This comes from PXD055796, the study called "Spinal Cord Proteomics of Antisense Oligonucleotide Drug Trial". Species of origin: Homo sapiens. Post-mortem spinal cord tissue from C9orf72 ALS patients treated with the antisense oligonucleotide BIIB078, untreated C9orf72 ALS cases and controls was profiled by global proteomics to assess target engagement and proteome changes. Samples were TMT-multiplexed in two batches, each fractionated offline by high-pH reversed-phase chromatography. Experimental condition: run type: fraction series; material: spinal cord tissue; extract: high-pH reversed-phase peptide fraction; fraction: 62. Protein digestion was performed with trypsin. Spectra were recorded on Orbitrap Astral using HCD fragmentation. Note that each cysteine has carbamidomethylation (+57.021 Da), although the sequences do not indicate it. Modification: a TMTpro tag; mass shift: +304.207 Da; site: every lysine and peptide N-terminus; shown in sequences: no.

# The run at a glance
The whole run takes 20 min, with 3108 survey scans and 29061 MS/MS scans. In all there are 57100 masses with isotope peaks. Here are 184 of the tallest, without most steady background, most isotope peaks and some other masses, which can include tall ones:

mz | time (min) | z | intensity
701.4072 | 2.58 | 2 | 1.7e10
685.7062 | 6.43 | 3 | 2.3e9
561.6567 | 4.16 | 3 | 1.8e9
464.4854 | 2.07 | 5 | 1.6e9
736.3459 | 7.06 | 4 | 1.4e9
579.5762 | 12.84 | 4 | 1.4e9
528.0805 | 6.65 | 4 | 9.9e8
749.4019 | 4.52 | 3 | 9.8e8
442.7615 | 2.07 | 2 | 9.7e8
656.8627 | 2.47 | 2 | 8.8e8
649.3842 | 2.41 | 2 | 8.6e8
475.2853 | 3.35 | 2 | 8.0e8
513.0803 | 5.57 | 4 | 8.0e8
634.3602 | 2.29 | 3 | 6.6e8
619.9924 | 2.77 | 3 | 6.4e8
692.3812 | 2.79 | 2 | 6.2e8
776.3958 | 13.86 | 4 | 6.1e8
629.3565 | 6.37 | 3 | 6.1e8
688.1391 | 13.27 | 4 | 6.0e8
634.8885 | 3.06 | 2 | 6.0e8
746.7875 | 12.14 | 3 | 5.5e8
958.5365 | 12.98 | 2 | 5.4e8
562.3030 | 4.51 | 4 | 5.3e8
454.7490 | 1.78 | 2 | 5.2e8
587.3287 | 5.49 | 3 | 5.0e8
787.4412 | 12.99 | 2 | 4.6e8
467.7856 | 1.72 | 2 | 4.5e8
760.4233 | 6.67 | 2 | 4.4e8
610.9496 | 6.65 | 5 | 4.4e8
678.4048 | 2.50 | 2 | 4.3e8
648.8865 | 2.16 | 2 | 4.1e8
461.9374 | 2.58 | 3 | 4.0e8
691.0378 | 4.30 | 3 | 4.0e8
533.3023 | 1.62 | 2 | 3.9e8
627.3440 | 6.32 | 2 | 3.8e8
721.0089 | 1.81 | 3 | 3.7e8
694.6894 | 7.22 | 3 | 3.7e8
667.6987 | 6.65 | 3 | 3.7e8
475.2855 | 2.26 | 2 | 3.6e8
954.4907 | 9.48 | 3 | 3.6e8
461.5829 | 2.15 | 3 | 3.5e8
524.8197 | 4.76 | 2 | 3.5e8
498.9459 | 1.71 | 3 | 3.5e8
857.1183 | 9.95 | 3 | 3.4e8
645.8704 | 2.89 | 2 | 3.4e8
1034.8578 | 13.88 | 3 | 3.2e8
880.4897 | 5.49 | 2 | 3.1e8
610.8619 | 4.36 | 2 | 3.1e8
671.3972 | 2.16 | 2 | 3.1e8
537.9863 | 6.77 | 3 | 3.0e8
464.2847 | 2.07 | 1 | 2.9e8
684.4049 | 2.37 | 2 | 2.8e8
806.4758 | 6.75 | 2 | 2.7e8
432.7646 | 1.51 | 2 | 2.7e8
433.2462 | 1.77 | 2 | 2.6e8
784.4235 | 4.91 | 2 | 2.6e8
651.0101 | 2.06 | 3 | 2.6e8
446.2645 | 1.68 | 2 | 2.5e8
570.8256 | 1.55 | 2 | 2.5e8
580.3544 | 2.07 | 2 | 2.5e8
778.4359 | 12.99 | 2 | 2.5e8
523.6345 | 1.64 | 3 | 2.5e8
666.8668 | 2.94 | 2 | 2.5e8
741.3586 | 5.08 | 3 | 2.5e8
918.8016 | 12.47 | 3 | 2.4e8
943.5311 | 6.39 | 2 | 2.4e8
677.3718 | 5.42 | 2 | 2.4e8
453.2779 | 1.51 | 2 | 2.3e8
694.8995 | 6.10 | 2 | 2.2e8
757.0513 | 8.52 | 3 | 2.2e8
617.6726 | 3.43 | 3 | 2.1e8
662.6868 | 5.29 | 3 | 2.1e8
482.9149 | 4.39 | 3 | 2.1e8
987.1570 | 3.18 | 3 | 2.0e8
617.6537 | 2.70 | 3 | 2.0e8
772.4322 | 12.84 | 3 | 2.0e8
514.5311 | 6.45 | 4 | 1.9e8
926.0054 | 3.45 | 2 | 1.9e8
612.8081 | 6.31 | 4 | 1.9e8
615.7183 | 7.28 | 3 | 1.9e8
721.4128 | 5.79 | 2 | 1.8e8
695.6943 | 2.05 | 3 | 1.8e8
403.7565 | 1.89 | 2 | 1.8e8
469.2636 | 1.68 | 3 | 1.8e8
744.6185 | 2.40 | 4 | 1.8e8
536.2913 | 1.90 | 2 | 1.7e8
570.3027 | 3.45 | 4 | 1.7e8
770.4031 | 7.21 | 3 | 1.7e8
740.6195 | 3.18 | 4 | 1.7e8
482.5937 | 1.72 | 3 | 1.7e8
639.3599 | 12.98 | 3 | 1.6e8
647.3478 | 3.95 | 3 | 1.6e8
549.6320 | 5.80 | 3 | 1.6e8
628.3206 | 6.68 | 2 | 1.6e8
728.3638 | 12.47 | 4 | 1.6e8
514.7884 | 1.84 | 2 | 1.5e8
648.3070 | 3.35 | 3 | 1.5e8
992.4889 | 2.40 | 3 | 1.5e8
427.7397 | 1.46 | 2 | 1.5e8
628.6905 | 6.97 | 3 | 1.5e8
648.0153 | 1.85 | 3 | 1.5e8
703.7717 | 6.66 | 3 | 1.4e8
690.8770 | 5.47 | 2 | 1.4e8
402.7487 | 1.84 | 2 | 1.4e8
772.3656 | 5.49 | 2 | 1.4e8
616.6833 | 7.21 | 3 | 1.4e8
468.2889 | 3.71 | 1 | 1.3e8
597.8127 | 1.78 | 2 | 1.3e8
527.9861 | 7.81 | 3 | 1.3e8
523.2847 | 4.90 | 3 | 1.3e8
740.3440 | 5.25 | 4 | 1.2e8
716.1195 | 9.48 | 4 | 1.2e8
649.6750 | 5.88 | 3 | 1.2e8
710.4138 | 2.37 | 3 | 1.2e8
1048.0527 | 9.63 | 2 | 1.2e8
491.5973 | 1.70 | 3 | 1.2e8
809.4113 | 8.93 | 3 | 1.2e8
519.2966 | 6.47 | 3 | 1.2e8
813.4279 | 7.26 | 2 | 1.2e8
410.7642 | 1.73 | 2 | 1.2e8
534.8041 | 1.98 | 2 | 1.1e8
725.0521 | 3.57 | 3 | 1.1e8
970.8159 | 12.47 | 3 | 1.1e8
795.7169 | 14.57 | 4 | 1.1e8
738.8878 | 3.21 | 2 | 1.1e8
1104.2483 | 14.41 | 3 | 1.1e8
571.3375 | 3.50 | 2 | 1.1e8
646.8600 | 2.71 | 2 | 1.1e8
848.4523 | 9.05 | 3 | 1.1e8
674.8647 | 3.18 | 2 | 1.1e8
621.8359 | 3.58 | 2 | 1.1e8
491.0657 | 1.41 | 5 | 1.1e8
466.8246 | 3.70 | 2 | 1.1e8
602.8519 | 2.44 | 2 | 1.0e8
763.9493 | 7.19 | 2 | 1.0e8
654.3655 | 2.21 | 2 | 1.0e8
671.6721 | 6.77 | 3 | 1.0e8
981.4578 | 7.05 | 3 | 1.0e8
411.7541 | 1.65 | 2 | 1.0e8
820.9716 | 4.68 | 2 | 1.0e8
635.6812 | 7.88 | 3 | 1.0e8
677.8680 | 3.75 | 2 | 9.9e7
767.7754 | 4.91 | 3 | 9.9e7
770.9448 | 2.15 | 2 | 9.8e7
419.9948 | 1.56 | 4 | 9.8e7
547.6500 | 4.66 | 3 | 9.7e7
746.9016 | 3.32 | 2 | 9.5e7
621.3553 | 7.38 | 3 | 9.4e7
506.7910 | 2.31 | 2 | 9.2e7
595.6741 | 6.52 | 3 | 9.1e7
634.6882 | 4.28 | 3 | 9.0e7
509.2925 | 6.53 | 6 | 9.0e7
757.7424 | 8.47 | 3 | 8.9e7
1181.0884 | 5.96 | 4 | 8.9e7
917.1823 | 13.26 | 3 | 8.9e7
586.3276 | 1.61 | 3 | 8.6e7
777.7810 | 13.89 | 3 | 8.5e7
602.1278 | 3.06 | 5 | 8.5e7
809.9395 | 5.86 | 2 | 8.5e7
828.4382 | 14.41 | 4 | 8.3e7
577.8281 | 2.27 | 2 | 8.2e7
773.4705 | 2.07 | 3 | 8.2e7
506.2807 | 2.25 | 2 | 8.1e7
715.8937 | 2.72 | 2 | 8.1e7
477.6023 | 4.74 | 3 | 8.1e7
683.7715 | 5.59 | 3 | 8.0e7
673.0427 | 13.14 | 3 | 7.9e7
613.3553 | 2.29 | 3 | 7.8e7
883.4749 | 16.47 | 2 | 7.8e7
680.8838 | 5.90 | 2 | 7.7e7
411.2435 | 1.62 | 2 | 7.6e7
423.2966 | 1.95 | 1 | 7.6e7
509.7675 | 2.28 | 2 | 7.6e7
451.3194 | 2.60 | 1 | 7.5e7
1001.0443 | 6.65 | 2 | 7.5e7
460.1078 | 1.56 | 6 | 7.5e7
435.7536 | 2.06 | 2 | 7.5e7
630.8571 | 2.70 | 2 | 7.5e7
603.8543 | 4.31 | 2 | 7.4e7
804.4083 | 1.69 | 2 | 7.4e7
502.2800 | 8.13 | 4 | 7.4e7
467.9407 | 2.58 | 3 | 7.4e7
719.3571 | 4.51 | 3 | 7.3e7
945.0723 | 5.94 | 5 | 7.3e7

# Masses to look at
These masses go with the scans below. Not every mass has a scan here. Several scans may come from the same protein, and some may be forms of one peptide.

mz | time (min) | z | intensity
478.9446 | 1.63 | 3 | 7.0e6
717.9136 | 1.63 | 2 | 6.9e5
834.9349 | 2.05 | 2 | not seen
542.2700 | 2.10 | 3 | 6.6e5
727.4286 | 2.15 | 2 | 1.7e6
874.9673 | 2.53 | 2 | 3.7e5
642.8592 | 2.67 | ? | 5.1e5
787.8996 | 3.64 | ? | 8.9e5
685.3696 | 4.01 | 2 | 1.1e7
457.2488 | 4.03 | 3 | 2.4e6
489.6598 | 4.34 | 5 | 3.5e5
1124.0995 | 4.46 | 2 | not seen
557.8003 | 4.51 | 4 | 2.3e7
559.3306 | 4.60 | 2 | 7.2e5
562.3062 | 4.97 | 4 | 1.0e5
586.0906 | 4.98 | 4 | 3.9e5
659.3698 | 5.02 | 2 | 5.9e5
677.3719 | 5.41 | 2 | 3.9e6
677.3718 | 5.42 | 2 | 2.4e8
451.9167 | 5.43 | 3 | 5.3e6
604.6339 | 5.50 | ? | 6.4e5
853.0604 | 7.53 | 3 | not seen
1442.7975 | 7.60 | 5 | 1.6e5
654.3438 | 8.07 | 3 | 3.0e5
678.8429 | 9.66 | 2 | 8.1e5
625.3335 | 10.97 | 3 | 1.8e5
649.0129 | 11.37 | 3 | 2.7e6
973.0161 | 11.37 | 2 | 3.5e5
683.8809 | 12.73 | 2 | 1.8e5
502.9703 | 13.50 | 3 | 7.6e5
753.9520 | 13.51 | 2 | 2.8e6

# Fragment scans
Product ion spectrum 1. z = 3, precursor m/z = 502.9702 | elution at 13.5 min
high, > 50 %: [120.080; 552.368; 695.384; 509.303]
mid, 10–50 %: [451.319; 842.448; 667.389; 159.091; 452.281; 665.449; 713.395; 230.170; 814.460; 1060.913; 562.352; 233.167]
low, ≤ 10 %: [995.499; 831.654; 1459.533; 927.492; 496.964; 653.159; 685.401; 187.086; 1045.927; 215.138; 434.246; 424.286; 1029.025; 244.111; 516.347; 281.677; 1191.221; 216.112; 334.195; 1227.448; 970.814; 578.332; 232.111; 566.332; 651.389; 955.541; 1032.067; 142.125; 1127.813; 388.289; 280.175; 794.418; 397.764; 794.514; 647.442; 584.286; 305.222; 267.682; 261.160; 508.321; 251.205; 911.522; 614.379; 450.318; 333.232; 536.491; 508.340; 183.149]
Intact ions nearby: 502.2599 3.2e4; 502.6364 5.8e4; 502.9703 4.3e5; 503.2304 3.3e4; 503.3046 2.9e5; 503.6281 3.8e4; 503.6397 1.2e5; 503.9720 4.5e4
Ion assignments: 451.319 is y1 +K; 552.368 is y2 +T; 665.449 is y3 +L; 333.232 is y3^2+; 452.281 is b1 +F; 509.303 is b2 +G; 695.384 is b3 +W; 842.448 is b4 +F; 955.541 is b5 +L; 267.682 is y2-H2O^2+; 647.442 is y3-H2O; 794.514 is y4-H2O; 397.764 is y4-H2O^2+; 424.286 is a1; 667.389 is a3; 814.460 is a4; 496.964 is precursor-H2O^3+; 215.138 is internal-LT; 261.160 is internal-FL; 120.080 is immonium F; 159.091 is immonium W
Best candidate: FGWFLTK
Assignment confidence: 99%
From: 2',3'-cyclic-nucleotide 3'-phosphodiesterase (CNP, P09543)

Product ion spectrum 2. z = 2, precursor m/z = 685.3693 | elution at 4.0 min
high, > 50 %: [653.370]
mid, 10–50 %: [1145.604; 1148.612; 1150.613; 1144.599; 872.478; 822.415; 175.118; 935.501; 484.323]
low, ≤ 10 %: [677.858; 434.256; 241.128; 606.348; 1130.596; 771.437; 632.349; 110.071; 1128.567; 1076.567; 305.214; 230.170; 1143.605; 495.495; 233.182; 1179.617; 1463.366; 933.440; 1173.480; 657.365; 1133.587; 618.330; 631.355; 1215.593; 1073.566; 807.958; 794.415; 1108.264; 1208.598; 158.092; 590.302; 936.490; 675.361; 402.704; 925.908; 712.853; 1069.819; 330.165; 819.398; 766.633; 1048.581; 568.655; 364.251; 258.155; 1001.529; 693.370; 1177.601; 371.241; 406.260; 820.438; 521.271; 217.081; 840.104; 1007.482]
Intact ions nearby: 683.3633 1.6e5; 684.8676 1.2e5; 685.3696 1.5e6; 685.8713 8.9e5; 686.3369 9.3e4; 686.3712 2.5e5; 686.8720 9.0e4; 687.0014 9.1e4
Ion assignments: 175.118 is y1 +R; 936.490 is y8; 434.256 is b1 +E; 606.348 is b3 +TA; 693.370 is b4 +S; 822.415 is b5 +E; 935.501 is b6 +L; 1048.581 is b7 +L; 158.092 is y1-NH3; 258.155 is y2-CH4SO; 371.241 is y3-CH4SO; 484.323 is y4-CH4SO; 771.437 is y7-CH4SO; 872.478 is y8-CH4SO; 675.361 is b4-H2O; 1177.601 is b8-H2O; 406.260 is a1; 794.415 is a5; 653.370 is precursor-CH4SO^2+; 305.214 is cleaved tag
Best candidate: ETASELLM(+15.99)R
Assignment confidence: 99%
From: Spectrin beta chain, non-erythrocytic 1 (SPTBN1, Q01082)

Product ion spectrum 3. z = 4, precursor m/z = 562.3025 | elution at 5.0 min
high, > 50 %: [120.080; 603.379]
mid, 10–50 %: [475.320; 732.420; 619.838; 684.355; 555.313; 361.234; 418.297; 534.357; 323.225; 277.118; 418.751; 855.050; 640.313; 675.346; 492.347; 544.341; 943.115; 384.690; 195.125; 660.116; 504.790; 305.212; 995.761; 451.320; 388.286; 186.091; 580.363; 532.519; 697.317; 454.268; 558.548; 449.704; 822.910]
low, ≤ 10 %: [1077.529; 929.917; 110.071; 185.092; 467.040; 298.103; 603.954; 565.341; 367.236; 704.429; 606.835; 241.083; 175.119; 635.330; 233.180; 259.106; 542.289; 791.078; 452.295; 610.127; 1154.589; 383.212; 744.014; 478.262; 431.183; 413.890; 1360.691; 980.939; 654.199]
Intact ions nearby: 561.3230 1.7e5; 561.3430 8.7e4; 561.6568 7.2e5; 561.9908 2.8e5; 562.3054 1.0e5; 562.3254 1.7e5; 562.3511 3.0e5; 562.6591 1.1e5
Ion assignments: 451.320 is y1 +K; 361.234 is y3^2+ +NR; 418.751 is y4^2+ +D; 454.268 is y5^2+ +A; 504.790 is y6^2+ +T; 555.313 is y7^2+ +T; 619.838 is y8^2+ +E; 684.355 is y9^2+ +E; 418.297 is b1 +L; 475.320 is b2 +G; 603.379 is b3 +Q; 732.420 is b4 +E; 704.429 is y3-NH3; 675.346 is y9-H2O^2+; 259.106 is internal-EF-H2O; 277.118 is internal-EF; 120.080 is immonium F; 305.212 is cleaved tag
Best candidate: LGQEFEETTADNRK
Assignment confidence: 99%
From: Myelin P2 protein (PMP2, P02689)

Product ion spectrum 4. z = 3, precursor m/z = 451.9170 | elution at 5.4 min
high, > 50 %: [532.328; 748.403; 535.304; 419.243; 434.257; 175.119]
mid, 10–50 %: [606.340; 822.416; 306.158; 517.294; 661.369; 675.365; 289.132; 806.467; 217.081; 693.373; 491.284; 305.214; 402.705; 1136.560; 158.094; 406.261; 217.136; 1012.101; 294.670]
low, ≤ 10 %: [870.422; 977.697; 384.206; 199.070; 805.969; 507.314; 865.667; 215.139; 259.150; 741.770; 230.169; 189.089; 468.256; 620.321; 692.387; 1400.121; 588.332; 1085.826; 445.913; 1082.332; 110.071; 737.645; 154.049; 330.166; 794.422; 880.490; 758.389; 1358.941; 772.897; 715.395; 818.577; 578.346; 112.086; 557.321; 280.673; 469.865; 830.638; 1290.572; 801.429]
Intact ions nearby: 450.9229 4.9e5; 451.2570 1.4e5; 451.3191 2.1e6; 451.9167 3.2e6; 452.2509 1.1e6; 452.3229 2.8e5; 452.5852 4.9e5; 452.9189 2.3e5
Against scan 2, the neutral mass is about 15.99 Da lighter. Shared peaks include that scan's b1, b3, b4, b5 and y1.
Ion assignments: 175.119 is y1 +R; 306.158 is y2 +M; 419.243 is y3 +L; 532.328 is y4 +L; 661.369 is y5 +E; 748.403 is y6 +S; 434.257 is b1 +E; 535.304 is b2 +T; 606.340 is b3 +A; 693.373 is b4 +S; 822.416 is b5 +E; 158.094 is y1-NH3; 289.132 is y2-NH3; 801.429 is y7-H2O; 517.294 is b2-H2O; 588.332 is b3-H2O; 675.365 is b4-H2O; 406.261 is a1; 507.314 is a2; 578.346 is a3; 794.422 is a5; 445.913 is precursor-H2O^3+; 189.089 is internal-SE-CO; 199.070 is internal-SE-H2O; 217.081 is internal-SE; 330.166 is internal-SEL; 112.086 is immonium R-NH3; 305.214 is cleaved tag
Best candidate: ETASELLMR
Assignment confidence: 99%
From: Spectrin beta chain, non-erythrocytic 1 (SPTBN1, Q01082)

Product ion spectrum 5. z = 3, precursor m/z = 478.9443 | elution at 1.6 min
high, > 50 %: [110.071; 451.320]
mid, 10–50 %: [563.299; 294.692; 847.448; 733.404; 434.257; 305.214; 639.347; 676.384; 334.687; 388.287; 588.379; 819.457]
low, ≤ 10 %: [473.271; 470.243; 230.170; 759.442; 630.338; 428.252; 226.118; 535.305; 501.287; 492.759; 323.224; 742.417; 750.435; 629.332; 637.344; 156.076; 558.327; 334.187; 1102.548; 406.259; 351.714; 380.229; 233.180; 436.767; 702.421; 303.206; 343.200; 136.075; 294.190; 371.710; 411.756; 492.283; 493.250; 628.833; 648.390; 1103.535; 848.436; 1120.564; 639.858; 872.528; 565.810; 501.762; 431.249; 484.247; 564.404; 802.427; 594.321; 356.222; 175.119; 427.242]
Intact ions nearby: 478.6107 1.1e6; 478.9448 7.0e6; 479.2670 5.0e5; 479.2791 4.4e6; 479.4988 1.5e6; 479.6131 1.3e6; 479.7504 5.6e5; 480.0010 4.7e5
Ion assignments: 451.320 is y1 +K; 588.379 is y2 +H; 294.692 is y2^2+; 702.421 is y3 +N; 351.714 is y3^2+; 759.442 is y4 +G; 380.229 is y4^2+; 872.528 is y5 +L; 436.767 is y5^2+; 501.287 is y6^2+ +E; 434.257 is b1 +E; 563.299 is b2 +E; 676.384 is b3 +L; 733.404 is b4 +G; 847.448 is b5 +N; 492.759 is b6^2+ +H; 343.200 is y3-NH3^2+; 742.417 is y4-NH3; 371.710 is y4-NH3^2+; 428.252 is y5-NH3^2+; 492.283 is y6-H2O^2+; 484.247 is b6-NH3^2+; 406.259 is a1; 535.305 is a2; 648.390 is a3; 819.457 is a5; 473.271 is precursor-NH3^3+; 110.071 is immonium H; 305.214 is cleaved tag
Best candidate: EELGNHK
Assignment confidence: 99%
From: 2',3'-cyclic-nucleotide 3'-phosphodiesterase (CNP, P09543)

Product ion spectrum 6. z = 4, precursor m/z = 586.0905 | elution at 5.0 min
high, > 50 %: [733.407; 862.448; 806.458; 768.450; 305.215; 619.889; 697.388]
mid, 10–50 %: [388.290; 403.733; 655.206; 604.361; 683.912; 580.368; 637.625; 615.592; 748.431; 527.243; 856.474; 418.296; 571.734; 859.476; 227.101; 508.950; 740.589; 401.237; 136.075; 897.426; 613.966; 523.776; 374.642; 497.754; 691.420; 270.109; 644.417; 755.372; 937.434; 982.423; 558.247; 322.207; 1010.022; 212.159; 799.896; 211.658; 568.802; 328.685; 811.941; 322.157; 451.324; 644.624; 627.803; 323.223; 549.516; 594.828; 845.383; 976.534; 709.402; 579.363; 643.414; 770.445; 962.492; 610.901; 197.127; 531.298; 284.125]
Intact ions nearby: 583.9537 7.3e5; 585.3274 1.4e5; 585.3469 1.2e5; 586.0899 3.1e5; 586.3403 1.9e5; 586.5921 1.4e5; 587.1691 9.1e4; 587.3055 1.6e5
Ion assignments: 451.324 is y1 +K; 580.368 is y2 +E; 709.402 is y3 +E; 806.458 is y4 +P; 403.733 is y4^2+; 619.889 is y5^2+ +K; 683.912 is y6^2+ +Q; 418.296 is b1 +I; 604.361 is b3 +GE; 733.407 is b4 +E; 862.448 is b5 +E; 768.450 is b8^2+ +IQK; 305.215 is cleaved tag
Best candidate: IGEEEIQKPEEK
Assignment confidence: 99%
From: Splicing factor 3A subunit 1 (SF3A1, Q15459)

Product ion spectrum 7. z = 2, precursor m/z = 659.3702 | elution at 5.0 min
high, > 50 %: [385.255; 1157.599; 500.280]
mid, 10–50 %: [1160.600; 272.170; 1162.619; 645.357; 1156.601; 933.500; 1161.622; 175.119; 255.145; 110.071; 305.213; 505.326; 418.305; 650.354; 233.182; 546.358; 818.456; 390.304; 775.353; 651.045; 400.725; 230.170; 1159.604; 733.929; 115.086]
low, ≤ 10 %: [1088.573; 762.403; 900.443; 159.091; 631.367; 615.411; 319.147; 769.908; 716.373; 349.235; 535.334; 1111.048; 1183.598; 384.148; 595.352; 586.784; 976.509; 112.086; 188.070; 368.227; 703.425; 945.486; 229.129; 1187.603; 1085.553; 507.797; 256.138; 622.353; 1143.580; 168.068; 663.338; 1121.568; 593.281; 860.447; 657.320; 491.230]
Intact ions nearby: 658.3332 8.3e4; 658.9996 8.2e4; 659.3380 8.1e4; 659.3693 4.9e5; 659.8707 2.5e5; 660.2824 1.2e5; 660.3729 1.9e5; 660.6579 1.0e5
Ion assignments: 175.119 is y1 +R; 272.170 is y2 +P; 385.255 is y3 +L; 500.280 is y4 +N(+0.98); 900.443 is y8; 418.305 is b1 +L; 505.326 is b2 +S; 703.425 is b4 +PT; 818.456 is b5 +D; 933.500 is b6 +N(+0.98); 255.145 is y2-NH3; 368.227 is y3-NH3; 390.304 is a1; 650.354 is precursor-H2O^2+; 112.086 is immonium R-NH3; 305.213 is cleaved tag
Best candidate: LSPTDN(+0.98)LPR
Assignment confidence: 99%
From: 2',3'-cyclic-nucleotide 3'-phosphodiesterase (CNP, P09543)

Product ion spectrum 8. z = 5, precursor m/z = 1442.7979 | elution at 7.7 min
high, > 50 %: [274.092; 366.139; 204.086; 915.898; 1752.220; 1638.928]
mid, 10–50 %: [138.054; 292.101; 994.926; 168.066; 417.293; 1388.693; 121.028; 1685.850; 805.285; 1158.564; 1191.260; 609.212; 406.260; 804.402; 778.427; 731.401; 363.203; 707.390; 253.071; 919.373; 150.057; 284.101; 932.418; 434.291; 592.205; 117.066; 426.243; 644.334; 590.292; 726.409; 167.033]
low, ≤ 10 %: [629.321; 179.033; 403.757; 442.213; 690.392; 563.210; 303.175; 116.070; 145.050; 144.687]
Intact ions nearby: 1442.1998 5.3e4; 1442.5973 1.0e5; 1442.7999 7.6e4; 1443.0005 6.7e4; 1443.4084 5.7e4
Ion assignments: none
Best candidate: no peptide assigned

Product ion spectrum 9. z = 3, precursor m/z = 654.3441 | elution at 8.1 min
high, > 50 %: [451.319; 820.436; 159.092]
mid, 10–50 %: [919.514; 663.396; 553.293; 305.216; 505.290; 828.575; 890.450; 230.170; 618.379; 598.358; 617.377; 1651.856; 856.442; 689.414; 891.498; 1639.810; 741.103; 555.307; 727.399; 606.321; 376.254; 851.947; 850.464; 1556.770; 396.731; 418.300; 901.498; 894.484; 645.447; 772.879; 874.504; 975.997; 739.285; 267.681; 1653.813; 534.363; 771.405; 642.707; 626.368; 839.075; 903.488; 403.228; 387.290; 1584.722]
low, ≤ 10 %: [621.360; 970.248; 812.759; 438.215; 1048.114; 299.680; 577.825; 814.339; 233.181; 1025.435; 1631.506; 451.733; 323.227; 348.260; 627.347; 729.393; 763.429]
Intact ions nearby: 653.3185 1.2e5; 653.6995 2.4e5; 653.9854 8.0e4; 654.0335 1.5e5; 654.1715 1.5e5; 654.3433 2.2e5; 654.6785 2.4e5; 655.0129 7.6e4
Ion assignments: 451.319 is y1 +K; 598.358 is y2 +M(+15.99); 299.680 is y2^2+; 727.399 is y3 +E; 856.442 is y4 +E; 376.254 is b1 +A; 505.290 is b2 +E; 618.379 is b3 +I; 820.436 is b5 +SD; 919.514 is b6 +V; 267.681 is y2-CH4SO^2+; 901.498 is b6-H2O; 348.260 is a1; 159.092 is immonium W; 305.216 is cleaved tag
Best candidate: AEISDVWEEM(+15.99)K
Assignment confidence: 99%
From: Spectrin beta chain, non-erythrocytic 1 (SPTBN1, Q01082)

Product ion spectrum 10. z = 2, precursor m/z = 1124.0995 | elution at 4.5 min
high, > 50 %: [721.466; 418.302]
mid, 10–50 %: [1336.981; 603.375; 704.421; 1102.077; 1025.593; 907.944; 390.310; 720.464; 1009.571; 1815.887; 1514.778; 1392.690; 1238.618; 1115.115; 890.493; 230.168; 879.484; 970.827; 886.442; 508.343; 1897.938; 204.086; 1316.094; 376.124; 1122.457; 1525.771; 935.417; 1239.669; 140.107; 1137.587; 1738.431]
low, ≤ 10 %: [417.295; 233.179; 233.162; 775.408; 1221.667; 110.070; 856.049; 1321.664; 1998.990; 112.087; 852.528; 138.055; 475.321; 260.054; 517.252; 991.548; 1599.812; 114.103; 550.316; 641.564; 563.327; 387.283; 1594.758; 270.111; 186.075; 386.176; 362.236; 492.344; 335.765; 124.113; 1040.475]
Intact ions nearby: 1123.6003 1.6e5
Ion assignments: 721.466 is y3 +NRK; 1514.778 is y10; 886.442 is y12^2+ +QE; 418.302 is b1 +L; 475.321 is b2 +G; 603.375 is b3 +Q; 879.484 is b5 +EF; 1137.587 is b7 +EE; 1238.618 is b8 +T; 890.493 is y5-NH3; 991.548 is y6-NH3; 1321.664 is b9-H2O; 1392.690 is b10-H2O; 390.310 is a1; 386.176 is internal-DNR; 112.087 is immonium R-NH3
Best candidate: LGQEFEETTADNRK isolated at M+1
Assignment confidence: 99%
From: Myelin P2 protein (PMP2, P02689)

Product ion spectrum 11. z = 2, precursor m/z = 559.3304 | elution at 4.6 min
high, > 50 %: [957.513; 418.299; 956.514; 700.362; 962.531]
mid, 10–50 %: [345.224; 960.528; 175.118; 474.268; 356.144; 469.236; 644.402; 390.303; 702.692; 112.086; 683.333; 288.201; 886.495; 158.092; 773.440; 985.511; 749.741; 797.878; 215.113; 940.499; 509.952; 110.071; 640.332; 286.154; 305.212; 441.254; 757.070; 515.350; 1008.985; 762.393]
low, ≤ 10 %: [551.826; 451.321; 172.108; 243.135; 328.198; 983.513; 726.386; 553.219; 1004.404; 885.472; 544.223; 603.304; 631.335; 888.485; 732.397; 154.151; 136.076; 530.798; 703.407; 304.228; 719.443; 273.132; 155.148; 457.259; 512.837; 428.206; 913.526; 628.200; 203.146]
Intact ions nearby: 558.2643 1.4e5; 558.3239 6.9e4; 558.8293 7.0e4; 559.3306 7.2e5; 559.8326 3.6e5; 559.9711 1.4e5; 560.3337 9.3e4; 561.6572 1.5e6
Ion assignments: 175.118 is y1 +R; 345.224 is y3 +LG; 474.268 is y4 +E; 603.304 is y5 +E; 700.362 is y6 +P; 418.299 is b1 +L; 515.350 is b2 +P; 644.402 is b3 +E; 773.440 is b4 +E; 158.092 is y1-NH3; 215.113 is y2-NH3; 328.198 is y3-NH3; 683.333 is y6-NH3; 390.303 is a1; 356.144 is internal-PEE; 112.086 is immonium R-NH3; 305.212 is cleaved tag
Best candidate: LPEELGR
Assignment confidence: 55%
From: Spectrin beta chain, non-erythrocytic 1 (SPTBN1, Q01082) (or a close relative), if the peptide is right

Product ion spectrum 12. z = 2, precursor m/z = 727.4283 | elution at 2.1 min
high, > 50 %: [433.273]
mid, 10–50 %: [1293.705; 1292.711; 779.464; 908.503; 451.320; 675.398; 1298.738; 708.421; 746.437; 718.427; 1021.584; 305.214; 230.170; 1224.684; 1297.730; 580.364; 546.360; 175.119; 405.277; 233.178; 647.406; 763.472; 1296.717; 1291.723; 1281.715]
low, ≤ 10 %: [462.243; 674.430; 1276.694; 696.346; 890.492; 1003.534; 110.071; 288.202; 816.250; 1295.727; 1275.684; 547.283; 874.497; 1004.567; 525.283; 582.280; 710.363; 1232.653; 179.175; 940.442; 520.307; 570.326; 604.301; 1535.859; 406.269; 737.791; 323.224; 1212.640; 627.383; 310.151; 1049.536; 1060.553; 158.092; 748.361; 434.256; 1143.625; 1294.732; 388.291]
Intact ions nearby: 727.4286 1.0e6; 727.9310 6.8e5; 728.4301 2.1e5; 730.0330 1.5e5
Ion assignments: 451.320 is y1 +K; 580.364 is y2 +E; 708.421 is y3 +Q; 779.464 is y4 +A; 908.503 is y5 +E; 1021.584 is y6 +I; 433.273 is b1 +Q; 546.360 is b2 +I; 675.398 is b3 +E; 746.437 is b4 +A; 874.497 is b5 +Q; 1003.534 is b6 +E; 890.492 is y5-H2O; 1004.567 is y6-NH3; 405.277 is a1; 647.406 is a3; 718.427 is precursor-H2O^2+; 305.214 is cleaved tag
Best candidate: QIEAQEK
Assignment confidence: 99%
From: Spectrin beta chain, non-erythrocytic 1 (SPTBN1, Q01082)

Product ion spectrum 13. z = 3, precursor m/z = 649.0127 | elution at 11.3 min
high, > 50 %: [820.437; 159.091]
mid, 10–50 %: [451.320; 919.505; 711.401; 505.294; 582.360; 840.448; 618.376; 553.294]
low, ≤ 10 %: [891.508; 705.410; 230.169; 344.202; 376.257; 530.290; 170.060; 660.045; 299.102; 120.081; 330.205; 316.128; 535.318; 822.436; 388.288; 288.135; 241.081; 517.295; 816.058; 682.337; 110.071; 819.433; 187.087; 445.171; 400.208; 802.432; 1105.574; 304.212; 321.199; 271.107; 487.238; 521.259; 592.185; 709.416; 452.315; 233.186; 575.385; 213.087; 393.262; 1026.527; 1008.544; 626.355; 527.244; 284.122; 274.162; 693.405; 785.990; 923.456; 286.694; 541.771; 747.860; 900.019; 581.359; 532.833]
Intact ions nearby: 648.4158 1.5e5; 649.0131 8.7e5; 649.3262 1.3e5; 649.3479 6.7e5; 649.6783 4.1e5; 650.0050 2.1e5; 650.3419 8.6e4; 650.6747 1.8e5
Relative to scan 9, this peptide measures about 15.99 Da lighter. Shared peaks include scan 9's b2, b3, b5, b6 and y1. Shifted by that mass: that scan's y2 to 582.360, y3 to 711.401, y4 to 840.448.
Ion assignments: 451.320 is y1 +K; 582.360 is y2 +M; 711.401 is y3 +E; 840.448 is y4 +E; 1026.527 is y5 +W; 505.294 is b2 +AE; 618.376 is b3 +I; 705.410 is b4 +S; 820.437 is b5 +D; 919.505 is b6 +V; 1105.574 is b7 +W; 822.436 is y4-H2O; 802.432 is b5-H2O; 891.508 is a6; 288.135 is internal-WE-CO; 316.128 is internal-WE; 445.171 is internal-WEE; 159.091 is immonium W
Best candidate: AEISDVWEEMK
Assignment confidence: 99%
From: Spectrin beta chain, non-erythrocytic 1 (SPTBN1, Q01082)

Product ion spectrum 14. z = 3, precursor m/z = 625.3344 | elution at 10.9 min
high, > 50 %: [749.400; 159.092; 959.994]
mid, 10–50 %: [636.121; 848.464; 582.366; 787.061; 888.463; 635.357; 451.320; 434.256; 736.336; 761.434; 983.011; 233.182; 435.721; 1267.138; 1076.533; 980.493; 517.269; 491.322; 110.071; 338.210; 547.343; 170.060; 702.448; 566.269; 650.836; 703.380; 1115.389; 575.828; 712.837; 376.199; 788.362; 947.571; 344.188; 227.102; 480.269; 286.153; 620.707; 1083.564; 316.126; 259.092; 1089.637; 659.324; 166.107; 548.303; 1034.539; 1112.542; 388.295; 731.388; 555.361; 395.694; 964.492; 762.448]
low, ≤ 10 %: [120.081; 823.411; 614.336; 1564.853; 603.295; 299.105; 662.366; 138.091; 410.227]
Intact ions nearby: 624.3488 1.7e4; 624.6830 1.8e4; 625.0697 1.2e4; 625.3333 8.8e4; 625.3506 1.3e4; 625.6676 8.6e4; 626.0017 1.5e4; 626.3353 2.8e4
Compared with scan 13, this peptide measures about 71.03 Da lighter. The peaks in common include that scan's y1 and y2. Shifted by that mass: scan 13's b2 to 434.256 (b1 here), b3 to 547.343 (b2 here), b5 to 749.400 (b4 here), b6 to 848.464 (b5 here), b7 to 1034.539 (b6 here).
Ion assignments: 451.320 is y1 +K; 582.366 is y2 +M; 434.256 is b1 +E; 547.343 is b2 +I; 749.400 is b4 +SD; 848.464 is b5 +V; 1034.539 is b6 +W; 823.411 is y4-NH3; 731.388 is b4-H2O; 159.092 is immonium W
Best candidate: EISDVWEEMK
Assignment confidence: 99%
From: Spectrin beta chain, non-erythrocytic 1 (SPTBN1, Q01082)

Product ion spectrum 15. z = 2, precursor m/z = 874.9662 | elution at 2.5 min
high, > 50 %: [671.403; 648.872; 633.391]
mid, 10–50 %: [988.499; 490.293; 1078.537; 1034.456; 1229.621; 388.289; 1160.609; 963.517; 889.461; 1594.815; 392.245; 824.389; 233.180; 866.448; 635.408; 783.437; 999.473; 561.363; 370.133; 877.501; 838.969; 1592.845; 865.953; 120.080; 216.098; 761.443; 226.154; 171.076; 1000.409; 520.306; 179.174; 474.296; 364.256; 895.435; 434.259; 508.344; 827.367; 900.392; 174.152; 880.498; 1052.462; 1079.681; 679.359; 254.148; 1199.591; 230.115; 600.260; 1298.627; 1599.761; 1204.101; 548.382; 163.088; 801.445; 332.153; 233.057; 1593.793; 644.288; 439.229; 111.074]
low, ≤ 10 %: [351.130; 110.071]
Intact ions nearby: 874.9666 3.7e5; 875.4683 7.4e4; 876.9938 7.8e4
Ion assignments: 508.344 is y2 +GK; 671.403 is y3 +Y; 988.499 is y6 +SDD; 1229.621 is y8 +IQ; 679.359 is y9^2+ +Q; 392.245 is b1 +S; 520.306 is b2 +Q; 633.391 is b3 +I; 761.443 is b4 +Q; 963.517 is b6 +SD; 1078.537 is b7 +D; 1298.627 is b9 +YG; 364.256 is a1; 865.953 is precursor-H2O^2+; 866.448 is precursor-NH3^2+
Best candidate: SQIQSDDYGK
Assignment confidence: 99%
From: Spectrin beta chain, non-erythrocytic 1 (SPTBN1, Q01082)

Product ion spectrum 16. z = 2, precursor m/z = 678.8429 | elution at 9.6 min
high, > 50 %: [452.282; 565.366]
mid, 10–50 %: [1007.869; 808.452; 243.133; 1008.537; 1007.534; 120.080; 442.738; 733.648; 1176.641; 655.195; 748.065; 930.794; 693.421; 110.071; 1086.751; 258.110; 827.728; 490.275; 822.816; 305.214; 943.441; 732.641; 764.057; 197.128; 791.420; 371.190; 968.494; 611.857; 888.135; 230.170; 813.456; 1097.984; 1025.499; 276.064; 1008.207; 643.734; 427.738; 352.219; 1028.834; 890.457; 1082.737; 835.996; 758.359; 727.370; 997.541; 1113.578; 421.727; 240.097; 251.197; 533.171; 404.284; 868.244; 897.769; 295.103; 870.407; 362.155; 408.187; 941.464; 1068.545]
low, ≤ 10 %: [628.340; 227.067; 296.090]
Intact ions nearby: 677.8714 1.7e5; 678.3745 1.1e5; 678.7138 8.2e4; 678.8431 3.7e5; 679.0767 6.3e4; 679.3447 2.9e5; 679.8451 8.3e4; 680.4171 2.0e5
Ion assignments: 452.282 is b1 +F; 565.366 is b2 +L; 693.421 is b3 +Q; 808.452 is b4 +D; 243.133 is y2-H2O; 371.190 is y3-H2O; 791.420 is b4-NH3; 120.080 is immonium F; 305.214 is cleaved tag
Best candidate: FLQDCQEL
Assignment confidence: 95%
From: Spectrin beta chain, non-erythrocytic 1 (SPTBN1, Q01082)

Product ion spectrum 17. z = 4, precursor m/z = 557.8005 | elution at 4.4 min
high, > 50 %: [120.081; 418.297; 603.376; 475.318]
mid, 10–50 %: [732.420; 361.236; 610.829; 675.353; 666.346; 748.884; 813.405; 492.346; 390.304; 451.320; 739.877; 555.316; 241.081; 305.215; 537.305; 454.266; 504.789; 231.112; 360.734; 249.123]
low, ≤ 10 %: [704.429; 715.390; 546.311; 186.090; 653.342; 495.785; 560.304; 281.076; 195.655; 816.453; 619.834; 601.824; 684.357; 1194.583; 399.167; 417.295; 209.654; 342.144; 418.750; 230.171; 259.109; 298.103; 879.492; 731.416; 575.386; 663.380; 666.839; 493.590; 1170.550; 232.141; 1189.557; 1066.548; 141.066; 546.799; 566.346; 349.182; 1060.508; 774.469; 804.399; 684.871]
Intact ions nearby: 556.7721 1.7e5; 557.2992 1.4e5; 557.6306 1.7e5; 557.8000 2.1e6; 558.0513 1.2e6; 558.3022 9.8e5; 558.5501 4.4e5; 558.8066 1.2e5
Ion assignments: 451.320 is y1 +K; 361.236 is y3^2+ +NR; 418.750 is y4^2+ +D; 454.266 is y5^2+ +A; 504.789 is y6^2+ +T; 546.311 is y7^2+ +T(-18.01); 610.829 is y8^2+ +E; 675.353 is y9^2+ +E; 748.884 is y10^2+ +F; 813.405 is y11^2+ +E; 418.297 is b1 +L; 475.318 is b2 +G; 603.376 is b3 +Q; 732.420 is b4 +E; 879.492 is b5 +F; 704.429 is y3-NH3; 495.785 is y6-H2O^2+; 537.305 is y7-H2O^2+; 601.824 is y8-H2O^2+; 666.346 is y9-H2O^2+; 666.839 is y9-NH3^2+; 739.877 is y10-H2O^2+; 804.399 is y11-H2O^2+; 715.390 is b4-NH3; 390.304 is a1; 575.386 is a3; 120.081 is immonium F; 305.215 is cleaved tag
Best candidate: LGQEFEET(-18.01)TADNRK
Assignment confidence: 25%
Also possible: LGQEFEE(-18.01)TTADNRK (confidence 25%); LGQEFE(-18.01)ETTADNRK (confidence 20%); LGQEFEETT(-18.01)ADNRK (confidence 15%)
The doubt is over which residue is modified.
From: Myelin P2 protein (PMP2, P02689)

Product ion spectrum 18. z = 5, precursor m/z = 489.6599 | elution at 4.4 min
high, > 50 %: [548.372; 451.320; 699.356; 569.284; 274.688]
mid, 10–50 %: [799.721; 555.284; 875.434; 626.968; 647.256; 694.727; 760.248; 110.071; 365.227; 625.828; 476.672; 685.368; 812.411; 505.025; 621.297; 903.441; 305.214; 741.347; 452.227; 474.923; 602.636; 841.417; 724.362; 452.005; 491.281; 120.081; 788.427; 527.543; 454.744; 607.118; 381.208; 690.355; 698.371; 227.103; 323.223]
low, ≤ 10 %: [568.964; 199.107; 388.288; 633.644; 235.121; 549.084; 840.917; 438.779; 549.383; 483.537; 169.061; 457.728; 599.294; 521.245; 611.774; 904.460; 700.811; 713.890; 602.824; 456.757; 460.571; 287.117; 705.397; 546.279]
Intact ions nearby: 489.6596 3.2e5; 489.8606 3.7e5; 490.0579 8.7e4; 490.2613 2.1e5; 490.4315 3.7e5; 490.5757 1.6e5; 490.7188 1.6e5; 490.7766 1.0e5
Ion assignments: 451.320 is y1 +K; 548.372 is y2 +P; 274.688 is y2^2+; 491.281 is b2 +GE; 903.441 is b7; 569.284 is b9^2+ +PH; 625.828 is b10^2+ +I; 699.356 is b11^2+ +F; 812.411 is b13^2+ +PE; 840.917 is b14^2+ +G; 713.890 is y10-H2O^2+; 690.355 is b11-H2O^2+; 875.434 is b15-H2O^2+; 199.107 is internal-PE-CO; 227.103 is internal-PE; 235.121 is internal-PH; 110.071 is immonium H; 120.081 is immonium F; 305.214 is cleaved tag; 841.417 is b14^2+ 13C
Best candidate: GEGGT(-18.01)TNPHIFPEGSEPK
Assignment confidence: 40%
Also possible: GEGGTT(-18.01)NPHIFPEGSEPK (confidence 40%)
The doubt is over which residue is modified.
From: Ubiquitin thioesterase OTUB1 (OTUB1, Q96FW1)

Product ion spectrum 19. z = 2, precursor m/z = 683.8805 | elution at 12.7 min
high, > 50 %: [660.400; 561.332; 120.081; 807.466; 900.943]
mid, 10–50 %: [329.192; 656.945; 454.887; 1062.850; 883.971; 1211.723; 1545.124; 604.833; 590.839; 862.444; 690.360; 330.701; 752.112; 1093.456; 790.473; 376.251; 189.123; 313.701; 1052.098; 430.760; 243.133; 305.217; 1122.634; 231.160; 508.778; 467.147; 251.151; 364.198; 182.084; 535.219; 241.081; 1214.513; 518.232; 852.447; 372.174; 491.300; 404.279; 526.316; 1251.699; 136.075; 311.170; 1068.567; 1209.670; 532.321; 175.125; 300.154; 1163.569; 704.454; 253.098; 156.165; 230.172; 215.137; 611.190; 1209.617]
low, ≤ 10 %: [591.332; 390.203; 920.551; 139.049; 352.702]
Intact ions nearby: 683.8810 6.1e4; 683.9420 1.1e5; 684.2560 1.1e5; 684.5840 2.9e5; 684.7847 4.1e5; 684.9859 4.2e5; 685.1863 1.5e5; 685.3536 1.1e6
Ion assignments: 189.123 is y2 +LG; 376.251 is b1 +A; 561.332 is b3 +GQ; 660.400 is b4 +V; 807.466 is b5 +F; 920.551 is b6 +L; 300.154 is y3-H2O; 372.174 is internal-LEE; 390.203 is internal-FLE; 120.081 is immonium F; 305.217 is cleaved tag
Best candidate: AGQVFLEELG
Assignment confidence: 99%
From: 2',3'-cyclic-nucleotide 3'-phosphodiesterase (CNP, P09543)

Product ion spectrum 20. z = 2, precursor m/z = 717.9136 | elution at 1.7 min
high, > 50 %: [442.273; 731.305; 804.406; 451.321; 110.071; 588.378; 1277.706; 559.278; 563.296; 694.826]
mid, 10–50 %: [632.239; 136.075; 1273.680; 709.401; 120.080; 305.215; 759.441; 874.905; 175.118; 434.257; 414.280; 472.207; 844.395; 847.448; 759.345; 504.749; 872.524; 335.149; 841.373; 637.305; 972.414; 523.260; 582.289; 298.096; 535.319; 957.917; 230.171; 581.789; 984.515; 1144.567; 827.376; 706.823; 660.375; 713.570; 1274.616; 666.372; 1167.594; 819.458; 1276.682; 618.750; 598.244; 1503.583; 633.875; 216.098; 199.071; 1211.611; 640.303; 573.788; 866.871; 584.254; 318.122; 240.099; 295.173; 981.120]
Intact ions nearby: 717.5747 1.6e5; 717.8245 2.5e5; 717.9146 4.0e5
Same neutral mass as scan 5, at another charge and at about the same time. The peaks in common include scan 5's b1, b2, b5, y1, y2, y4 and y5.
Ion assignments: 451.321 is y1 +K; 588.378 is y2 +H; 759.441 is y4 +GN; 872.524 is y5 +L; 434.257 is b1 +E; 563.296 is b2 +E; 847.448 is b5 +LGN; 984.515 is b6 +H; 819.458 is a5; 709.401 is precursor-NH3^2+; 110.071 is immonium H; 305.215 is cleaved tag
Best candidate: EELGNHK
Assignment confidence: 95%
From: 2',3'-cyclic-nucleotide 3'-phosphodiesterase (CNP, P09543)

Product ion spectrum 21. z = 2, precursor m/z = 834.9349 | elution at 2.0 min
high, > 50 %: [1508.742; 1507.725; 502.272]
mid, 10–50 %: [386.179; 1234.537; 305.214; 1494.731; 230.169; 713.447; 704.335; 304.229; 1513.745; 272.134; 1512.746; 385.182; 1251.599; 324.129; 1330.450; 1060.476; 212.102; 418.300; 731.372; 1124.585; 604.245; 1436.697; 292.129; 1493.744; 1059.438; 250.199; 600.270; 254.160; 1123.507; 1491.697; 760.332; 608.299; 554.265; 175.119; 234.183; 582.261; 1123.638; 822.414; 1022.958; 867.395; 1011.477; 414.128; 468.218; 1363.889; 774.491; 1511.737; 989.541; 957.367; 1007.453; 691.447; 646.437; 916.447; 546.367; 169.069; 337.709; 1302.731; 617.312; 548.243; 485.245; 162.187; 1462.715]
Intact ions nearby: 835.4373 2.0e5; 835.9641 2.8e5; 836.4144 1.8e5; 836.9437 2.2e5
Ion assignments: 175.119 is y1 +R; 502.272 is y4 +VNN; 617.312 is y5 +D; 704.335 is y6 +S; 867.395 is y7 +Y; 1123.507 is y9 +QQ; 418.300 is b1 +I; 546.367 is b2 +Q; 1494.731 is b10; 272.134 is y2-NH3; 386.179 is y3-NH3; 485.245 is y4-NH3; 600.270 is y5-NH3; 1234.537 is y10-NH3; 385.182 is internal-QQQ; 548.243 is internal-QQQY; 305.214 is cleaved tag
Best candidate: IQQQYSDVNNR
Assignment confidence: 99%
From: Spectrin beta chain, non-erythrocytic 1 (SPTBN1, Q01082)

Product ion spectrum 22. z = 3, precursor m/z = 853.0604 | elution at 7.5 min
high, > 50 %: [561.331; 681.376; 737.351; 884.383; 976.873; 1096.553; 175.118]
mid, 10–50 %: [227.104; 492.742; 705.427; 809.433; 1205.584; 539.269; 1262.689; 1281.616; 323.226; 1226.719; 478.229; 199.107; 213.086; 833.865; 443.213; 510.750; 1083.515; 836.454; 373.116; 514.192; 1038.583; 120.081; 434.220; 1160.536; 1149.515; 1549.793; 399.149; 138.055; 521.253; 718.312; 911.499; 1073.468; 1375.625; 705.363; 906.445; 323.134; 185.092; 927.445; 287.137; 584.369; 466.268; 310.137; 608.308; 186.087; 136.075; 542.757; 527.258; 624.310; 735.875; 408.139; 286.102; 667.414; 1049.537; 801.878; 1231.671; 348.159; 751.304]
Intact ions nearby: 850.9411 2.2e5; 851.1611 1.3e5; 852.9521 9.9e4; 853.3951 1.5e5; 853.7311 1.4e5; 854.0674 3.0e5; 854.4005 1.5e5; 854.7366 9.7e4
Ion assignments: 175.118 is y1 +R; 1160.536 is y9; 608.308 is b3 +DMG; 737.351 is b4 +E; 884.383 is b5 +M(+15.99); 681.376 is y5-CH4SO; 809.433 is y6-CH4SO; 927.445 is y7-NH3; 521.253 is y8-H2O^2+; 1205.584 is b9-CH4SO; 120.081 is immonium F; 136.075 is immonium Y
Best candidate: DMGEM(+15.99)VTQGQTDAQYM(+15.99)FLR
Assignment confidence: 90%
From: Spectrin beta chain, non-erythrocytic 1 (SPTBN1, Q01082)

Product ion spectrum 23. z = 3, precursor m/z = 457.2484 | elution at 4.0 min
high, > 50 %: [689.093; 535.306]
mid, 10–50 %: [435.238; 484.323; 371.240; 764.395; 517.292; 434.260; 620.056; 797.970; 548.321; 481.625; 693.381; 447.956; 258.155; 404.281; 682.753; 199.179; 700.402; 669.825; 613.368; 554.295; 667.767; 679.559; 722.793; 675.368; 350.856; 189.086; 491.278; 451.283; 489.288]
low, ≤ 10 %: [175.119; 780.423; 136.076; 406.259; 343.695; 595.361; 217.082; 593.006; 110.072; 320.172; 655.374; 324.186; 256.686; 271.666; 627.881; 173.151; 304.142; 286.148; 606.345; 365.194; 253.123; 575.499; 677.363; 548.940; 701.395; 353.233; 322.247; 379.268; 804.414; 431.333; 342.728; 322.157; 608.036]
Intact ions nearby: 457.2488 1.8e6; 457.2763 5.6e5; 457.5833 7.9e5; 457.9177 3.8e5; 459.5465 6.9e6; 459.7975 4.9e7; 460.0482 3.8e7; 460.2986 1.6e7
The same neutral mass as scan 2, in a different charge state and at about the same time. The peaks in common include scan 2's b1, b3, b4 and y1.
Ion assignments: 175.119 is y1 +R; 322.157 is y2 +M(+15.99); 435.238 is y3 +L; 548.321 is y4 +L; 677.363 is y5 +E; 764.395 is y6 +S; 434.260 is b1 +E; 535.306 is b2 +T; 606.345 is b3 +A; 693.381 is b4 +S; 258.155 is y2-CH4SO; 304.142 is y2-H2O; 371.240 is y3-CH4SO; 484.323 is y4-CH4SO; 613.368 is y5-CH4SO; 700.402 is y6-CH4SO; 517.292 is b2-H2O; 675.368 is b4-H2O; 804.414 is b5-H2O; 406.259 is a1
Best candidate: ETASELLM(+15.99)R
Assignment confidence: 99%
From: Spectrin beta chain, non-erythrocytic 1 (SPTBN1, Q01082)

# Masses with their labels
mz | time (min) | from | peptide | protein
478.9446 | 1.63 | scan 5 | EELGNHK | CNP
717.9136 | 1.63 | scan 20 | EELGNHK | CNP
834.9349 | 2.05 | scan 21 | IQQQYSDVNNR | SPTBN1
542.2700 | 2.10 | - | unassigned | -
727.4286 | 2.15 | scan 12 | QIEAQEK | SPTBN1
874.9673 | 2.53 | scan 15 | SQIQSDDYGK | SPTBN1
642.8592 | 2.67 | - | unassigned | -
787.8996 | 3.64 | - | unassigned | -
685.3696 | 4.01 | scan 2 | ETASELLM(+15.99)R | SPTBN1
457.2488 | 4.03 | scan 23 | ETASELLM(+15.99)R | SPTBN1
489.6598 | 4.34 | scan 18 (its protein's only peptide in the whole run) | GEGGT(-18.01)TNPHIFPEGSEPK (site uncertain) | OTUB1 (rests on one peptide)
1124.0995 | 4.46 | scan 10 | LGQEFEETTADNRK isolated at M+1 | PMP2
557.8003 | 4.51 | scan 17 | LGQEFEET(-18.01)TADNRK (site uncertain) | PMP2
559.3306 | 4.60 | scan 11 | LPEELGR (uncertain) | SPTBN1 (or a close relative), if the peptide is right
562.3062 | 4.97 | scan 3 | LGQEFEETTADNRK | PMP2
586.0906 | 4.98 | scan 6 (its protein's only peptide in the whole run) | IGEEEIQKPEEK | SF3A1 (rests on one peptide)
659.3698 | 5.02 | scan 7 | LSPTDN(+0.98)LPR | CNP
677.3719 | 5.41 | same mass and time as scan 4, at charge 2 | ETASELLMR | SPTBN1
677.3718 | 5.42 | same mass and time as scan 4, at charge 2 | ETASELLMR | SPTBN1
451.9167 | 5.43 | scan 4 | ETASELLMR | SPTBN1
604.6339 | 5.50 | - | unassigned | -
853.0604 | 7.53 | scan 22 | DMGEM(+15.99)VTQGQTDAQYM(+15.99)FLR | SPTBN1
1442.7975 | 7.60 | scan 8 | unassigned | -
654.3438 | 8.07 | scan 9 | AEISDVWEEM(+15.99)K | SPTBN1
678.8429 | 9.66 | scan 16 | FLQDCQEL | SPTBN1
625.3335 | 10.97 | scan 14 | EISDVWEEMK | SPTBN1
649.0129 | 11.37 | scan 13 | AEISDVWEEMK | SPTBN1
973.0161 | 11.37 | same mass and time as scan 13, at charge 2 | AEISDVWEEMK | SPTBN1
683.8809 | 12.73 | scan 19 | AGQVFLEELG | CNP
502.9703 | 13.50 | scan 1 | FGWFLTK | CNP
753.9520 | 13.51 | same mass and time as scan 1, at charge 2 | FGWFLTK | CNP

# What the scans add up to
- Scans 1, 5, 7, 19 and 20: 4 peptides of 2',3'-cyclic-nucleotide 3'-phosphodiesterase (CNP, P09543). These scans cover residues 190-196, 205-217 and 317-325 of its 421 residues.
- Scans 2, 4, 9, 12, 13, 14, 15, 16, 21, 22 and 23: 8 peptides of Spectrin beta chain, non-erythrocytic 1 (SPTBN1, Q01082). These scans cover residues 14-24, 1038-1048, 1123-1141, 1262-1270, 1280-1287, 1401-1410 and 1933-1939 of its 2364 residues. Scan 11 may belong here too.